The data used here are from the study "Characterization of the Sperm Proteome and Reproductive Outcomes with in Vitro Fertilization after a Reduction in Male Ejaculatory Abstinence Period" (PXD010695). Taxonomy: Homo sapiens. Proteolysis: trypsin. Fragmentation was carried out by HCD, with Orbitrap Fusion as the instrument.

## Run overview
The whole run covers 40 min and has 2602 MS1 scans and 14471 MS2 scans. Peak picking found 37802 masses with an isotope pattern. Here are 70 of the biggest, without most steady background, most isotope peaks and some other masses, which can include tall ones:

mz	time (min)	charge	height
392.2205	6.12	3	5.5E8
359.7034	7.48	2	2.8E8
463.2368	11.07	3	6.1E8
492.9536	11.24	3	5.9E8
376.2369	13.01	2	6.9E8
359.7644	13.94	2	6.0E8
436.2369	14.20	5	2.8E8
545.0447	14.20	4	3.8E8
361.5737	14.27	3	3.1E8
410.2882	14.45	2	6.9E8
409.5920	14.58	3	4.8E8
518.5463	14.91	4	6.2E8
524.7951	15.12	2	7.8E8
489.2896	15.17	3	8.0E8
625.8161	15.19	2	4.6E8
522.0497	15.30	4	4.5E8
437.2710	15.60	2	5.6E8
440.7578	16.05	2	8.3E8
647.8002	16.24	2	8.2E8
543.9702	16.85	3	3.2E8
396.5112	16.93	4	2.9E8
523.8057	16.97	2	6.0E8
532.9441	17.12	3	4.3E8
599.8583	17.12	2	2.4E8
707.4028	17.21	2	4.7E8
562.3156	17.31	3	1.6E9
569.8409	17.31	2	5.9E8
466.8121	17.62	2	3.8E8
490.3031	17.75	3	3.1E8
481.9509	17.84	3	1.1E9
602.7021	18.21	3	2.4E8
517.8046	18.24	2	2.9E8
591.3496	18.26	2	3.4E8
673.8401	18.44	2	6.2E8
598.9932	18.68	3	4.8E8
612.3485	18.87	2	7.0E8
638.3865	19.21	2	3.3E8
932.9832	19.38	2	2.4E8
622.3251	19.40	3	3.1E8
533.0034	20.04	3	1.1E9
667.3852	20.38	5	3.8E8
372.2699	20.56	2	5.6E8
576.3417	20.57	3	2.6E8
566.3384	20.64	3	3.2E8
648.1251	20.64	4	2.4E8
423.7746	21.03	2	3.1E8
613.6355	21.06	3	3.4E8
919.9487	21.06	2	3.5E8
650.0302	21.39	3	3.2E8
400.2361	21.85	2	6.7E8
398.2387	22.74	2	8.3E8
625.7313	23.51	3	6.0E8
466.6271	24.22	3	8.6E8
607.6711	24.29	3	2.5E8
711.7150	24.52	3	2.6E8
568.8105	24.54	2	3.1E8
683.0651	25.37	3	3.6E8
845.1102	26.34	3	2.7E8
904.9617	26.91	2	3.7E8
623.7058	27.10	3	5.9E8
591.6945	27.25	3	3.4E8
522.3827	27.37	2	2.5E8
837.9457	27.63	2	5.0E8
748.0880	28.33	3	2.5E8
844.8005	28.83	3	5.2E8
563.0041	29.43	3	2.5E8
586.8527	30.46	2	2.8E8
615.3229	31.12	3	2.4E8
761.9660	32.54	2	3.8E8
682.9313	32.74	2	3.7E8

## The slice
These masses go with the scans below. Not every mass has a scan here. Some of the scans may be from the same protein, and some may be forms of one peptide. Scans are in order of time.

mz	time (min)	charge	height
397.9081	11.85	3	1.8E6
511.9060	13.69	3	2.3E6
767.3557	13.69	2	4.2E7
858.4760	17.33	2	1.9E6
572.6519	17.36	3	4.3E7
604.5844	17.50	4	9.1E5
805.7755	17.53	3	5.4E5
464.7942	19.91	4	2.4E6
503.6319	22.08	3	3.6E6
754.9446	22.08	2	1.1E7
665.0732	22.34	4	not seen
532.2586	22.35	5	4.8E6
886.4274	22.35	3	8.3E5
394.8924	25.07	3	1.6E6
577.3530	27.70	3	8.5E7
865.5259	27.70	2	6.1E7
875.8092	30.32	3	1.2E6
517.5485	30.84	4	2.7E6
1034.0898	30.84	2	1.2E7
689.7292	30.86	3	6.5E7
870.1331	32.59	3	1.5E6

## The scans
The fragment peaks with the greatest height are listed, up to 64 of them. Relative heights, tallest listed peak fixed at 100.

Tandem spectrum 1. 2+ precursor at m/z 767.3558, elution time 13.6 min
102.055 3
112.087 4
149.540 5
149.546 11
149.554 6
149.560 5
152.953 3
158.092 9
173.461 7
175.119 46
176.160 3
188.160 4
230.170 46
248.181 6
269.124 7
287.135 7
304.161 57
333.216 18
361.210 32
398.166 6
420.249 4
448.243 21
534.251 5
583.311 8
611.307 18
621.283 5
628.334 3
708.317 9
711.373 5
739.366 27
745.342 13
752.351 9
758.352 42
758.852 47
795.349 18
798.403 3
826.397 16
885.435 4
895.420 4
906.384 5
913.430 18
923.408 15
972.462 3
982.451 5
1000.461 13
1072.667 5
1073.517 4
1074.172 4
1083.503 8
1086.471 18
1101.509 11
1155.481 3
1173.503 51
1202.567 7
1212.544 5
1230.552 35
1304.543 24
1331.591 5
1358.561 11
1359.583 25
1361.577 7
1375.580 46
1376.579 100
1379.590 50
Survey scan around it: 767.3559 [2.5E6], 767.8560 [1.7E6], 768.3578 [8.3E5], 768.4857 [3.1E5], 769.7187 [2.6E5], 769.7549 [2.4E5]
Ions assigned: y1+ +R (175.119), y2+ +E (304.161), y4+ +TE (534.251), y5+ +S (621.283), y6+ +S (708.317), y7+ +S (795.349), y8+ +Q (923.408), y9+ +Y (1086.471), y10+ +S (1173.503), b1+ +(+229.16)-M (361.210), b2+ +S (448.243), b3+ +Y (611.307), b4+ +Q (739.366), b5+ +S (826.397), b6+ +S (913.430), b7+ +S (1000.461), b8+ +T (1101.509), b9+ +E (1230.552), b10+ +E (1359.583), y1-NH3+ (158.092), y2-NH3+ (287.135), y8-NH3+ (906.384), b6-H2O+ (895.420), b7-H2O+ (982.451), b8-H2O+ (1083.503), b9-H2O+ (1212.544), a1+ (333.216), a2+ (420.249), a3+ (583.311), a4+ (711.373), a5+ (798.403), a6+ (885.435), a7+ (972.462), a8+ (1073.517), a10+ (1331.591), p-H2O++ (758.352), imm E (102.055), imm R-NH3 (112.087), intact tag (230.170), p-H2O++ iso1 (758.852)
Rank 1: (+229.16)-MSYQSSSTEER
ID confidence: 0.99
Protein: Semenogelin-2 (SEMG2, Q02383)

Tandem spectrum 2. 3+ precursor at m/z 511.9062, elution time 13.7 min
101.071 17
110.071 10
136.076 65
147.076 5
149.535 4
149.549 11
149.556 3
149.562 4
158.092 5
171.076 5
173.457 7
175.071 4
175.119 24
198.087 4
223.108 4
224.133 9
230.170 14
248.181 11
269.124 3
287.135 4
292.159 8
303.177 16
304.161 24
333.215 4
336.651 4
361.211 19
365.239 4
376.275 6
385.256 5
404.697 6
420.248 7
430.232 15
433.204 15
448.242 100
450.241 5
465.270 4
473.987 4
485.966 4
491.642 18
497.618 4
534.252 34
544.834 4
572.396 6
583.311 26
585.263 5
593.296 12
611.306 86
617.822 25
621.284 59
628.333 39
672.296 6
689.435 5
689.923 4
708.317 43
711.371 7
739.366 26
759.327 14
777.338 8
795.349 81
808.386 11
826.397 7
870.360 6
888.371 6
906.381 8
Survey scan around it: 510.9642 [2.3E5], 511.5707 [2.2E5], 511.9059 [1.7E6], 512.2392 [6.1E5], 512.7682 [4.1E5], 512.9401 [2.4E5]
Same neutral mass as scan 1, in a different charge state and at about the same time. The peaks in common include scan 1's b4+, b5+, y1+, y2+, y4+, y5+, y6+ and y7+.
Ions assigned: y1+ +R (175.119), y2+ +E (304.161), y3+ +E (433.204), y4+ +T (534.252), y5+ +S (621.284), y6+ +S (708.317), y7+ +S (795.349), b1+ +(+229.16)-M (361.211), b2+ +S (448.242), b3+ +Y (611.306), b4+ +Q (739.366), b5+ +S (826.397), y1-NH3+ (158.092), y2-NH3+ (287.135), y7-H2O+ (777.338), y8-NH3+ (906.381), b2-H2O+ (430.232), b3-H2O+ (593.296), b5-H2O+ (808.386), a1+ (333.215), a2+ (420.248), a3+ (583.311), a4+ (711.371), int SS-CO (147.076), int SS (175.071), imm Q (101.071), imm Y (136.076), intact tag (230.170)
Rank 1: (+229.16)-MSYQSSSTEER
ID confidence: 0.99
Protein: Semenogelin-2 (SEMG2, Q02383)

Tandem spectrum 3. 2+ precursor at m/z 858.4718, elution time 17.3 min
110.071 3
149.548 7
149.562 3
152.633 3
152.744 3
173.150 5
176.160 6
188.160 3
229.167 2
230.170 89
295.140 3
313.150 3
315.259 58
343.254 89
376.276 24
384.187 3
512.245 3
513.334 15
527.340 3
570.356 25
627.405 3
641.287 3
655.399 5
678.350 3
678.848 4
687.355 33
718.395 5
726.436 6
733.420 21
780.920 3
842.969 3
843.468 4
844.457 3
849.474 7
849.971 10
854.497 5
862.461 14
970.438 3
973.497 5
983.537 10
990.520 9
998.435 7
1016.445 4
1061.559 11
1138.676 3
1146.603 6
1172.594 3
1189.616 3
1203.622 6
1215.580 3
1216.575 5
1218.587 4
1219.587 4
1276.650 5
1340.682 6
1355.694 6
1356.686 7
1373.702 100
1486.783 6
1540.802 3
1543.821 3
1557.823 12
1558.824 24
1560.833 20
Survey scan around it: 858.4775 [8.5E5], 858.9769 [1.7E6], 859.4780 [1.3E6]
Ions assigned: y1+ +K(+229.16) (376.276), y2+ +H (513.334), y3+ +G (570.356), y4+ +Y (733.420), y5+ +E (862.461), y6+ +Q (990.520), y7+ +A (1061.559), y8+ +Q (1189.616), y9+ +S (1276.650), y10+ +P (1373.702), y10++ (687.355), b1+ +(+229.16)-I (343.254), b3+ +PS (527.340), b4+ +Q (655.399), b5+ +A (726.436), b6+ +Q (854.497), b7+ +E (983.537), b8+ +Y (1146.603), b9+ +G (1203.622), b10+ +H (1340.682), y5-H2O+ (844.457), y6-NH3+ (973.497), y8-NH3+ (1172.594), y10-H2O+ (1355.694), y10-NH3+ (1356.686), y10-H2O++ (678.350), y10-NH3++ (678.848), a1+ (315.259), a4+ (627.405), p-H2O++ (849.474), p-NH3++ (849.971), int PSQ-H2O (295.140), int PSQ (313.150), int PSQA (384.187), int PSQAQ (512.245), int PSQAQE (641.287), imm H (110.071), intact tag (230.170)
Rank 1: (+229.16)-IPSQAQEYGHK(+229.16)
ID confidence: 0.90
Protein: Semenogelin-2 (SEMG2, Q02383)

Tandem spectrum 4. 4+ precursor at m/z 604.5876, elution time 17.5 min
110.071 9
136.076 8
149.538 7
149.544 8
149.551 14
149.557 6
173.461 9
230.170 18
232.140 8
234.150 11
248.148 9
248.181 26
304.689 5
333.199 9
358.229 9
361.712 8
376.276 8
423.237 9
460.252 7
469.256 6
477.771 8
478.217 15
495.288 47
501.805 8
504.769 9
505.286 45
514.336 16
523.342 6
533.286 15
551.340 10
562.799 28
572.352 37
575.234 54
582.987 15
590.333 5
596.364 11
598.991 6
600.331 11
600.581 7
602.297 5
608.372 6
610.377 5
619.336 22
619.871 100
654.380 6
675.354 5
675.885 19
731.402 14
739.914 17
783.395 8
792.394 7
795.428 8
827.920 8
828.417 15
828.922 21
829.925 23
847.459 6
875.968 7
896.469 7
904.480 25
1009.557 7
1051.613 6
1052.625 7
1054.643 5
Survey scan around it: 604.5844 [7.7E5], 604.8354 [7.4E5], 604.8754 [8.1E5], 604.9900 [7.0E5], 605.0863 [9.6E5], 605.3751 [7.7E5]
Ions assigned: y2+ +GR (232.140), y6+ (1009.557), y6++ (505.286), y7++ +N(+0.98) (562.799), y8++ +L (619.336), y9++ +L (675.885), y10++ +Q (739.914), y12++ +SQ (847.459), y13++ +G (875.968), y14++ +G (904.480), b1+ +(+229.16)-Q (358.229), b2+ +H (495.288), b2++ (248.148), b3+ +L (608.372), b3++ (304.689), b4++ +G (333.199), b5++ +G (361.712), b7++ +SQ (469.256), b8++ +Q (533.286), y10-NH3++ (731.402), y11-NH3++ (795.428), b7-H2O++ (460.252), p-NH3++++ (600.331), imm H (110.071), imm Y (136.076), intact tag (230.170), p-NH3++++ iso1 (600.581)
Rank 1: (+229.16)-QHLGGSQQLLN(+0.98)YK(+229.16)QEGR
ID confidence: 0.90
Protein: Semenogelin-2 (SEMG2, Q02383)

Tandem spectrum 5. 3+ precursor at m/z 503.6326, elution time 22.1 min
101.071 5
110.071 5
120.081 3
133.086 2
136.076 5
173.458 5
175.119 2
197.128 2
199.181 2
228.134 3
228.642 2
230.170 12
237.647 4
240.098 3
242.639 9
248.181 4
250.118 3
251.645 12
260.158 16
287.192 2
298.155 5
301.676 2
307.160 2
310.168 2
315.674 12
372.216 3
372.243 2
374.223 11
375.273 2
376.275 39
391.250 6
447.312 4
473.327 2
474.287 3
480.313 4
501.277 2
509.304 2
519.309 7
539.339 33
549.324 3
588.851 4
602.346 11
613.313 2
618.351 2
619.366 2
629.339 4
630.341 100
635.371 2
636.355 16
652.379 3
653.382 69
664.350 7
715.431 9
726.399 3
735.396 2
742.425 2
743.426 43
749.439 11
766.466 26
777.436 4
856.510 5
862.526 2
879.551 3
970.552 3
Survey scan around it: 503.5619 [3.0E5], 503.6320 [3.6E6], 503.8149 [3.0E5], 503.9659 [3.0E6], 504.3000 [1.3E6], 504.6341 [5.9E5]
Ions assigned: y1+ +K(+229.16) (376.275), y2+ +Y (539.339), y3+ +N (653.382), y4+ +L (766.466), y5+ +L (879.551), b1+ +(+229.16)-G (287.192), b2+ +S (374.223), b4+ +QQ (630.341), b5+ +L (743.426), b6+ +L (856.510), b7+ +N (970.552), y3-H2O+ (635.371), y3-NH3+ (636.355), y4-NH3+ (749.439), y5-NH3+ (862.526), b4-NH3+ (613.313), b5-NH3+ (726.399), a3+ (474.287), a4+ (602.346), a5+ (715.431), int LN (228.134), imm Q (101.071), imm Y (136.076), intact tag (230.170)
Rank 1: (+229.16)-GSQQLLNYK(+229.16)
ID confidence: 0.99
Protein: Semenogelin-2 (SEMG2, Q02383)

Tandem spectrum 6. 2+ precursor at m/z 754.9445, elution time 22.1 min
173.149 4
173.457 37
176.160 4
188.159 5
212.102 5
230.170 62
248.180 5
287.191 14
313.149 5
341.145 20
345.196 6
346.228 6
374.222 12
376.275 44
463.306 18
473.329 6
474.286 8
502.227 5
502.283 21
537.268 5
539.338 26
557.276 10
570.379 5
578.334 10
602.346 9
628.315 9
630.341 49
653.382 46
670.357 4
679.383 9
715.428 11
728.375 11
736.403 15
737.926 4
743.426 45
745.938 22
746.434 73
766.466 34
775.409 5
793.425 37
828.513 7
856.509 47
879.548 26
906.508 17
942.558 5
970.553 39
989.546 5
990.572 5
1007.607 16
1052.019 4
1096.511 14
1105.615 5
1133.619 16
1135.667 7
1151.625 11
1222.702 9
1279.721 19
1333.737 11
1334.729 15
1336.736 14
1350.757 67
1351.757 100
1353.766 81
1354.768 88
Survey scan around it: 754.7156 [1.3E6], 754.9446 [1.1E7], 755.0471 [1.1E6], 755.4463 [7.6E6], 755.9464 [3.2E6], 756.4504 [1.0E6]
The same neutral mass as scan 5, at another charge and at about the same time. The peaks in common include that scan's b5+, b6+, b7+, y1+, y2+, y3+, y4+ and y5+.
Ions assigned: y1+ +K(+229.16) (376.275), y2+ +Y (539.338), y3+ +N (653.382), y4+ +L (766.466), y5+ +L (879.548), y6+ +Q (1007.607), y7+ +Q (1135.667), y8+ +S (1222.702), b1+ +(+229.16)-G (287.191), b2+ +S (374.222), b3+ +Q (502.283), b4+ +Q (630.341), b5+ +L (743.426), b6+ +L (856.509), b7+ +N (970.553), b8+ +Y (1133.619), a2+ (346.228), a3+ (474.286), a4+ (602.346), a5+ (715.428), a6+ (828.513), a7+ (942.558), a8+ (1105.615), p-H2O++ (745.938), p-NH3++ (746.434), intact tag (230.170)
Rank 1: (+229.16)-GSQQLLNYK(+229.16)
ID confidence: 0.99
Protein: Semenogelin-2 (SEMG2, Q02383)

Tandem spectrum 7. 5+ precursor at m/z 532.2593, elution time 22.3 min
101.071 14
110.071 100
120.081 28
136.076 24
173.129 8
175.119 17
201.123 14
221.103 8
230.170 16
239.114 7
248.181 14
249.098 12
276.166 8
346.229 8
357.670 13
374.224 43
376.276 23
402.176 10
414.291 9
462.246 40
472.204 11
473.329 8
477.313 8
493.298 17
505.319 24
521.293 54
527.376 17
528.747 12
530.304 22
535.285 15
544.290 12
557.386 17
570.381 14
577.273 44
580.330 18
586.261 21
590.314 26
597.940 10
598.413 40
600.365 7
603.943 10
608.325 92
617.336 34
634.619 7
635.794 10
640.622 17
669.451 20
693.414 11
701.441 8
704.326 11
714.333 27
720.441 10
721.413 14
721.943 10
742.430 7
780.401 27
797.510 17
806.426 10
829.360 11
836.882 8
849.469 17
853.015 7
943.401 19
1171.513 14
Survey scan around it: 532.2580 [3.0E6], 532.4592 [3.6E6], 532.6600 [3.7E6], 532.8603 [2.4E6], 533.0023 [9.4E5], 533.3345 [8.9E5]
Ions assigned: y1+ +R (175.119), y2+ +T (276.166), y3+ +W (462.246), y4+ +D (577.273), y5+ +H (714.333), y5++ (357.670), y6+ +D (829.360), y7+ +N (943.401), y7++ (472.204), y8++ +I (528.747), y9+ +D (1171.513), y9++ (586.261), y10++ +V (635.794), y11++ +H (704.326), b2+ +(+229.16)-GS (374.224), b3+ +F (521.293), b4+ +S (608.325), b5+ +I (721.413), b6+ +Q (849.469), b8++ +HT (544.290), b4-H2O+ (590.314), b8-H2O++ (535.285), a2+ (346.229), a3+ (493.298), a4+ (580.330), a5+ (693.414), int SI-CO (173.129), int SI (201.123), int HT-H2O (221.103), int HT (239.114), int HTY (402.176), imm Q (101.071), imm H (110.071), imm F (120.081), imm Y (136.076), intact tag (230.170)
Rank 1: (+229.16)-GSFSIQHTYHVDINDHDWTR
ID confidence: 0.99
Protein: Semenogelin-2 (SEMG2, Q02383)

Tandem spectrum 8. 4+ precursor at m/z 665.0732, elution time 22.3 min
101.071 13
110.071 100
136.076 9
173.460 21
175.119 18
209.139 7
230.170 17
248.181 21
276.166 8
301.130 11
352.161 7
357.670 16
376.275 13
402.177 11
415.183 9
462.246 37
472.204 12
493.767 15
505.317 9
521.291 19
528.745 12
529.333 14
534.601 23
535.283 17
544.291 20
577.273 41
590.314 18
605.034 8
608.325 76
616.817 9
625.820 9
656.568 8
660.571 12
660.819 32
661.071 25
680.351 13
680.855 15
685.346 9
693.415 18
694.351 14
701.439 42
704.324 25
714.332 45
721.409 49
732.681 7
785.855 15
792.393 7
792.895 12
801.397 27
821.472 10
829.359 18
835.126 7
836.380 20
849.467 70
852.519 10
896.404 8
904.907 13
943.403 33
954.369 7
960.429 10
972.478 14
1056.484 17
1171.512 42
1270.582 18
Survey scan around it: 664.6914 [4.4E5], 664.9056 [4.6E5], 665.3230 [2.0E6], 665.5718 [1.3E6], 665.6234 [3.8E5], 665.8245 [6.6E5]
The same neutral mass as scan 7, in a different charge state and at about the same time. The peaks in common include scan 7's y5+, y5++, y6+, y7+, y7++, y8++, y9+ and y11++.
Ions assigned: y1+ +R (175.119), y2+ +T (276.166), y3+ +W (462.246), y4+ +D (577.273), y5+ +H (714.332), y5++ (357.670), y6+ +D (829.359), y6++ (415.183), y7+ +N (943.403), y7++ (472.204), y8+ +I (1056.484), y8++ (528.745), y9+ +D (1171.512), y10+ +V (1270.582), y11++ +H (704.324), y12++ +Y (785.855), y13++ +T (836.380), y14++ +H (904.907), b3+ +(+229.16)-GSF (521.291), b4+ +S (608.325), b5+ +I (721.409), b6+ +Q (849.467), b7++ +H (493.767), b8++ +T (544.291), b9++ +Y (625.820), b10++ +H (694.351), b12++ +VD (801.397), b12+++ (534.601), b15++ +IND (972.478), b17+++ +HD (732.681), y15-NH3++ (960.429), b4-H2O+ (590.314), b8-H2O++ (535.283), b9-H2O++ (616.817), b10-H2O++ (685.346), b12-H2O++ (792.393), a5+ (693.415), a6+ (821.472), p-H2O++++ (660.571), p-NH3++++ (660.819), int YH (301.130), int HVD (352.161), int HTY (402.177), imm Q (101.071), imm H (110.071), imm Y (136.076), intact tag (230.170), p-NH3++++ iso1 (661.071), b12-H2O++ iso1 (792.895)
Rank 1: (+229.16)-GSFSIQHTYHVDINDHDWTR
ID confidence: 0.99
Protein: Semenogelin-2 (SEMG2, Q02383)

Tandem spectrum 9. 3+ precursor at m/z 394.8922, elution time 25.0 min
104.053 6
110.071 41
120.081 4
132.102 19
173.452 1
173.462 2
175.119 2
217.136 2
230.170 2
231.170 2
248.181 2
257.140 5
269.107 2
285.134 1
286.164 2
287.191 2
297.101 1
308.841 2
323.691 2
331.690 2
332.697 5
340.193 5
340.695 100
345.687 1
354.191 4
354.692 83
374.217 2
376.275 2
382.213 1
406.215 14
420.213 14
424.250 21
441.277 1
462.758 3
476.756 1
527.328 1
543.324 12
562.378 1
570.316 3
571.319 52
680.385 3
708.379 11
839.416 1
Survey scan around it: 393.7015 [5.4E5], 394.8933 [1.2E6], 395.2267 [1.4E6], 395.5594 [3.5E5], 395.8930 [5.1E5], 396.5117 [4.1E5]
Ions assigned: y1+ +I (132.102), y2+ +V (231.170), b1+ +(+229.16)-G (287.191), b2+ +H (424.250), b3+ +F (571.319), b3++ (286.164), b4+ +H (708.379), b4++ (354.692), b5+ +M (839.416), b5++ (420.213), b6++ +I (476.756), b4-H2O++ (345.687), a3+ (543.324), a4+ (680.385), int HF-CO (257.140), int HM (269.107), int HF (285.134), imm M (104.053), imm H (110.071), imm F (120.081), intact tag (230.170)
Rank 1: (+229.16)-GHFHMIVI
ID confidence: 0.99
Protein: Semenogelin-2 (SEMG2, Q02383)

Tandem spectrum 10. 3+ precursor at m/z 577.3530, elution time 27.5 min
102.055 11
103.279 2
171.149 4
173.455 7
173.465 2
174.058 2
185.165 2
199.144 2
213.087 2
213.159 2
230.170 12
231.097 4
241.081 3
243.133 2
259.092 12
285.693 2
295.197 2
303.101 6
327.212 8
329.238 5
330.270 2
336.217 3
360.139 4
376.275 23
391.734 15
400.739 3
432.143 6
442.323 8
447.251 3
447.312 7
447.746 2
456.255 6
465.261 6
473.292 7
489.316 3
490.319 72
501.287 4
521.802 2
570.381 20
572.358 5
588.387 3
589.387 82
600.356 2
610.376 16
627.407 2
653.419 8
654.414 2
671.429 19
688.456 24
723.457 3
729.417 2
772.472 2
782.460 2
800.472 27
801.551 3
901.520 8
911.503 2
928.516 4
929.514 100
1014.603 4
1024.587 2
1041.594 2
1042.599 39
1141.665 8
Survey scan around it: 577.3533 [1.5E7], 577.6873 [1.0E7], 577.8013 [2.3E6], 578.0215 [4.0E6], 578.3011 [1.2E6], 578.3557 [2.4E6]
Ions assigned: y1+ +K(+229.16) (376.275), y2+ +N (490.319), y3+ +V (589.387), y3++ (295.197), y4+ +V (688.456), b1+ +(+229.16)-V (329.238), b2+ +L (442.323), b3+ +Q (570.381), b4+ +T (671.429), b5+ +E (800.472), b6+ +E (929.514), b7+ +L (1042.599), b8+ +V (1141.665), y2-NH3+ (473.292), y3-NH3+ (572.358), y4-NH3++ (336.217), y7-NH3++ (521.802), b4-H2O+ (653.419), b5-H2O+ (782.460), b6-H2O+ (911.503), b7-H2O+ (1024.587), a5+ (772.472), a6+ (901.520), a7+ (1014.603), int VV-CO (171.149), int LV-CO (185.165), int VV (199.144), int TE-H2O (213.087), int LV (213.159), int TE (231.097), int EE-H2O (241.081), int EL (243.133), int EE (259.092), int TEE (360.139), imm E (102.055), intact tag (230.170)
Rank 1: (+229.16)-VLQTEELVVNK(+229.16)
ID confidence: 0.99
Protein: Semenogelin-2 (SEMG2, Q02383)

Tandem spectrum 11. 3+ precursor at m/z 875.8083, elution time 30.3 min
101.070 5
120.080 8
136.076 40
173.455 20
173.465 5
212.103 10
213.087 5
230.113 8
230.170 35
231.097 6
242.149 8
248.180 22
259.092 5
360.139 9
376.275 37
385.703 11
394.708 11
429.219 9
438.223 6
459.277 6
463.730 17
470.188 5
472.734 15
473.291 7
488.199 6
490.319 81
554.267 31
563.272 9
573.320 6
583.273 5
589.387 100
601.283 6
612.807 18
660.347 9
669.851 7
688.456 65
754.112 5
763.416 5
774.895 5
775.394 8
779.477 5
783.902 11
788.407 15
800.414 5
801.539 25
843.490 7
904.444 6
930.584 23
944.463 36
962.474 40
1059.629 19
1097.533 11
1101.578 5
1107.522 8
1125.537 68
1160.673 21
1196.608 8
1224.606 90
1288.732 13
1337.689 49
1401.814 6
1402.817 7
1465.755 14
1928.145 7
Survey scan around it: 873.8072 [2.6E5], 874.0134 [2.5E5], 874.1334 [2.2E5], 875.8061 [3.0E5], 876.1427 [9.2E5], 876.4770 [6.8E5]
Against scan 10, this peptide measures about 895.37 Da heavier. Shared peaks include that scan's y1+, y2+, y3+ and y4+. Shifted by that mass: scan 10's b1+ to 1224.606 (b10+ here), b2+ to 1337.689 (b11+ here), b3+ to 1465.755 (b12+ here).
Ions assigned: y1+ +K(+229.16) (376.275), y2+ +N (490.319), y3+ +V (589.387), y4+ +V (688.456), y5+ +L (801.539), y6+ +E (930.584), y7+ +E (1059.629), y8+ +T (1160.673), y9+ +Q (1288.732), y10+ +L (1401.814), b2+ +(+229.16)-TQ (459.277), b4+ +GG (573.320), b5+ +S (660.347), b6+ +Q (788.407), b8+ +SS (962.474), b9+ +Y (1125.537), b10+ +V (1224.606), b11+ +L (1337.689), b12+ +Q (1465.755), y2-NH3+ (473.291), b8-H2O+ (944.463), b9-H2O+ (1107.522), a10+ (1196.608), int QT-H2O (212.103), int TE-H2O (213.087), int QT (230.113), int TE (231.097), int LQ (242.149), int EE (259.092), int TEE (360.139), int QTEE (488.199), imm Q (101.070), imm Y (136.076), intact tag (230.170), y10+ iso1 (1402.817)
Rank 1: (+229.16)-TQGGSQSSYVLQTEELVVNK(+229.16)
ID confidence: 0.99
Protein: Semenogelin-2 (SEMG2, Q02383)

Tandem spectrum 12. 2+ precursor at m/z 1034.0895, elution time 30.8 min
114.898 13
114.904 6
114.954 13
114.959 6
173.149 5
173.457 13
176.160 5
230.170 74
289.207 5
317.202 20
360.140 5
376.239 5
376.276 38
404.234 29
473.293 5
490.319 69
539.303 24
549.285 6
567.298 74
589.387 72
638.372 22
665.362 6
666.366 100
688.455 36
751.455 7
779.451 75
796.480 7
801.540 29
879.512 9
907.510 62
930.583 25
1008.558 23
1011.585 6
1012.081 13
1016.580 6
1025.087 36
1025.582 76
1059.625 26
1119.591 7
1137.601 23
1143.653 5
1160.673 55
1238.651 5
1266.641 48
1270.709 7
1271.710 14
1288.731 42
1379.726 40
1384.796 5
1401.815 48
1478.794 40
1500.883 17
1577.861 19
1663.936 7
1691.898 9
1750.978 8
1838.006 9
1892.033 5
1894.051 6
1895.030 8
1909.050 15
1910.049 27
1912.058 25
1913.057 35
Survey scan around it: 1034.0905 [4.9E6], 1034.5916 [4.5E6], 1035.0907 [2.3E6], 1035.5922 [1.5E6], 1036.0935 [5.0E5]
Compared with scan 10, the neutral mass is about 337.13 Da heavier. Recurring here: that scan's y1+, y2+, y3+ and y4+. Moved by the same mass: that scan's b1+ to 666.366 (b4+ here), b2+ to 779.451 (b5+ here), b3+ to 907.510 (b6+ here), b4+ to 1008.558 (b7+ here), b5+ to 1137.601 (b8+ here).
Ions assigned: y1+ +K(+229.16) (376.276), y2+ +N (490.319), y3+ +V (589.387), y4+ +V (688.455), y5+ +L (801.540), y6+ +E (930.583), y7+ +E (1059.625), y8+ +T (1160.673), y9+ +Q (1288.731), y10+ +L (1401.815), y11+ +V (1500.883), y12+ +Y (1663.936), y13+ +S (1750.978), b1+ +(+229.16)-S (317.202), b2+ +S (404.234), b3+ +Y (567.298), b4+ +V (666.366), b5+ +L (779.451), b6+ +Q (907.510), b7+ +T (1008.558), b8+ +E (1137.601), b9+ +E (1266.641), b10+ +L (1379.726), b11+ +V (1478.794), b12+ +V (1577.861), b13+ +N (1691.898), y2-NH3+ (473.293), y8-NH3+ (1143.653), y9-H2O+ (1270.709), y9-NH3+ (1271.710), y10-NH3+ (1384.796), b3-H2O+ (549.285), b8-H2O+ (1119.591), a1+ (289.207), a2+ (376.239), a3+ (539.303), a4+ (638.372), a5+ (751.455), a6+ (879.512), a9+ (1238.651), p-H2O++ (1025.087), p-NH3++ (1025.582), int TEE (360.140), intact tag (230.170)
Rank 1: (+229.16)-SSYVLQTEELVVNK(+229.16)
ID confidence: 0.99
Protein: Semenogelin-2 (SEMG2, Q02383)

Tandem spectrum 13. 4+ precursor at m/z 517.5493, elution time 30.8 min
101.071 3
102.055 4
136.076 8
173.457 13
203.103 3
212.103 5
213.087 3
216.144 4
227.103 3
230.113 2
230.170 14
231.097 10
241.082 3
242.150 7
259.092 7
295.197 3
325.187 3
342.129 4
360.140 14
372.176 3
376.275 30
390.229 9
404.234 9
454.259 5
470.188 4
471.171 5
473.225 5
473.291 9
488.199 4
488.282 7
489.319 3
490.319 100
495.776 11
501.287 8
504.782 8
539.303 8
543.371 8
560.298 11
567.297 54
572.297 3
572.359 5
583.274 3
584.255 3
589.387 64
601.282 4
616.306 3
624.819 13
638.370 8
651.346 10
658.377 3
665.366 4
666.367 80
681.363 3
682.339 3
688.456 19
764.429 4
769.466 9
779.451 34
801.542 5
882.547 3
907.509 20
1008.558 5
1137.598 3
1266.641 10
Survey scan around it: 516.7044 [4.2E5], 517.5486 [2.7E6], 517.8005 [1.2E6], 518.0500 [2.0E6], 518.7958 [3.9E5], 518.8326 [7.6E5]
The same neutral mass as scan 12, in a different charge state and at about the same time. Shared peaks include scan 12's b7+, b8+, b9+, y1+, y2+, y3+, y4+ and y5+.
Ions assigned: y1+ +K(+229.16) (376.275), y2+ +N (490.319), y3+ +V (589.387), y3++ (295.197), y4+ +V (688.456), y5+ +L (801.542), b2+ +(+229.16)-SS (404.234), b3+ +Y (567.297), b4+ +V (666.367), b5+ +L (779.451), b6+ +Q (907.509), b7+ +T (1008.558), b8+ +E (1137.598), b9+ +E (1266.641), y2-NH3+ (473.291), y3-NH3+ (572.359), a3+ (539.303), a4+ (638.370), int TE-CO (203.103), int QT-H2O (212.103), int TE-H2O (213.087), int QT (230.113), int TE (231.097), int EE-H2O (241.082), int LQ (242.150), int EE (259.092), int TEE-H2O (342.129), int TEE (360.140), int EEL (372.176), int TEEL (473.225), int QTEE (488.199), imm Q (101.071), imm E (102.055), imm Y (136.076), intact tag (230.170)
Rank 1: (+229.16)-SSYVLQTEELVVNK(+229.16)
ID confidence: 0.99
Protein: Semenogelin-2 (SEMG2, Q02383)

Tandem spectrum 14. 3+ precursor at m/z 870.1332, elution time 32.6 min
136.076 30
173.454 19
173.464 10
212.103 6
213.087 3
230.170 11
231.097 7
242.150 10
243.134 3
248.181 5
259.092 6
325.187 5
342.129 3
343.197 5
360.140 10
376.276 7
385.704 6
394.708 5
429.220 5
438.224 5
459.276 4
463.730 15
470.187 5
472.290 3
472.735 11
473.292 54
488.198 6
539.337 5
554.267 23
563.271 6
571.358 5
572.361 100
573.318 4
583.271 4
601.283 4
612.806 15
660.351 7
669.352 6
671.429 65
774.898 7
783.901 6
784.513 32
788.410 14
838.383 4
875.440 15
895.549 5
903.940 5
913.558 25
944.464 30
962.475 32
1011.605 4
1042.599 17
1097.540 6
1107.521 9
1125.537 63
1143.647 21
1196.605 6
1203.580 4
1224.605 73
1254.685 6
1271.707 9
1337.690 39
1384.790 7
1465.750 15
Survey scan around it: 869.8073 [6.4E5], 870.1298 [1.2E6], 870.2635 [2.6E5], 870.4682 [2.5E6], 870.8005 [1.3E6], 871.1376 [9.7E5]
Relative to scan 11, this peptide measures about 17.03 Da lighter. Shared peaks include that scan's b5+, b6+, b8+, b9+, b10+, b11+, b12+ and y1+. Moved by the same mass: that scan's y2+ to 473.292, y3+ to 572.361, y4+ to 671.429, y5+ to 784.513, y6+ to 913.558.
Ions assigned: y1+ +K(+229.16) (376.276), y2+ +N(-17.03) (473.292), y3+ +V (572.361), y4+ +V (671.429), y5+ +L (784.513), y6+ +E (913.558), y7+ +E (1042.599), y8+ +T (1143.647), y9+ +Q (1271.707), y10+ +L (1384.790), b2+ +(+229.16)-TQ (459.276), b4+ +GG (573.318), b5+ +S (660.351), b6+ +Q (788.410), b7+ +S (875.440), b8+ +S (962.475), b9+ +Y (1125.537), b10+ +V (1224.605), b11+ +L (1337.690), b12+ +Q (1465.750), y6-H2O+ (895.549), y9-NH3+ (1254.685), b8-H2O+ (944.464), b9-H2O+ (1107.521), a9+ (1097.540), a10+ (1196.605), int TE-H2O (213.087), int TE (231.097), int LQ (242.150), int EL (243.134), int EE (259.092), int LQT-H2O (325.187), int TEE-H2O (342.129), int LQT (343.197), int TEE (360.140), int QTEE (488.198), imm Y (136.076), intact tag (230.170)
Rank 1: (+229.16)-TQGGSQSSYVLQTEELVVN(-17.03)K(+229.16)
ID confidence: 0.75
Protein: Semenogelin-2 (SEMG2, Q02383), if the peptide is right

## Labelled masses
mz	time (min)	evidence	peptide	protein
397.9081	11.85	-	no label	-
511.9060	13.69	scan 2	(+229.16)-MSYQSSSTEER	SEMG2
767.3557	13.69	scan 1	(+229.16)-MSYQSSSTEER	SEMG2
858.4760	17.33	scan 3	(+229.16)-IPSQAQEYGHK(+229.16)	SEMG2
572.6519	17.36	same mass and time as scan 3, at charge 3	(+229.16)-IPSQAQEYGHK(+229.16)	SEMG2
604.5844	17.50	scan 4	(+229.16)-QHLGGSQQLLN(+0.98)YK(+229.16)QEGR	SEMG2
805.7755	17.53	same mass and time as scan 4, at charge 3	(+229.16)-QHLGGSQQLLN(+0.98)YK(+229.16)QEGR	SEMG2
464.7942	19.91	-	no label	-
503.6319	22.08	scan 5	(+229.16)-GSQQLLNYK(+229.16)	SEMG2
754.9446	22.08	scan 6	(+229.16)-GSQQLLNYK(+229.16)	SEMG2
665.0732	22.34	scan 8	(+229.16)-GSFSIQHTYHVDINDHDWTR	SEMG2
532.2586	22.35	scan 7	(+229.16)-GSFSIQHTYHVDINDHDWTR	SEMG2
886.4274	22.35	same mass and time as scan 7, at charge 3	(+229.16)-GSFSIQHTYHVDINDHDWTR	SEMG2
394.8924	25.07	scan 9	(+229.16)-GHFHMIVI	SEMG2
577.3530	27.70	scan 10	(+229.16)-VLQTEELVVNK(+229.16)	SEMG2
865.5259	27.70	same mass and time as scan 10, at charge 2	(+229.16)-VLQTEELVVNK(+229.16)	SEMG2
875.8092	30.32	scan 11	(+229.16)-TQGGSQSSYVLQTEELVVNK(+229.16)	SEMG2
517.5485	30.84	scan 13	(+229.16)-SSYVLQTEELVVNK(+229.16)	SEMG2
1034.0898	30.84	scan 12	(+229.16)-SSYVLQTEELVVNK(+229.16)	SEMG2
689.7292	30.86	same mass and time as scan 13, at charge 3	(+229.16)-SSYVLQTEELVVNK(+229.16)	SEMG2
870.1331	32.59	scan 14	(+229.16)-TQGGSQSSYVLQTEELVVN(-17.03)K(+229.16) (uncertain)	SEMG2, if the peptide is right

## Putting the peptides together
- Scans 1, 2, 3, 4, 5, 6, 7, 8, 9, 10, 11, 12 and 13: 9 peptides of Semenogelin-2 (SEMG2, Q02383). These scans cover residues 61-80, 98-114, 121-128, 186-205, 392-402 and 466-476 of its 582 residues. Scan 14 may belong here too.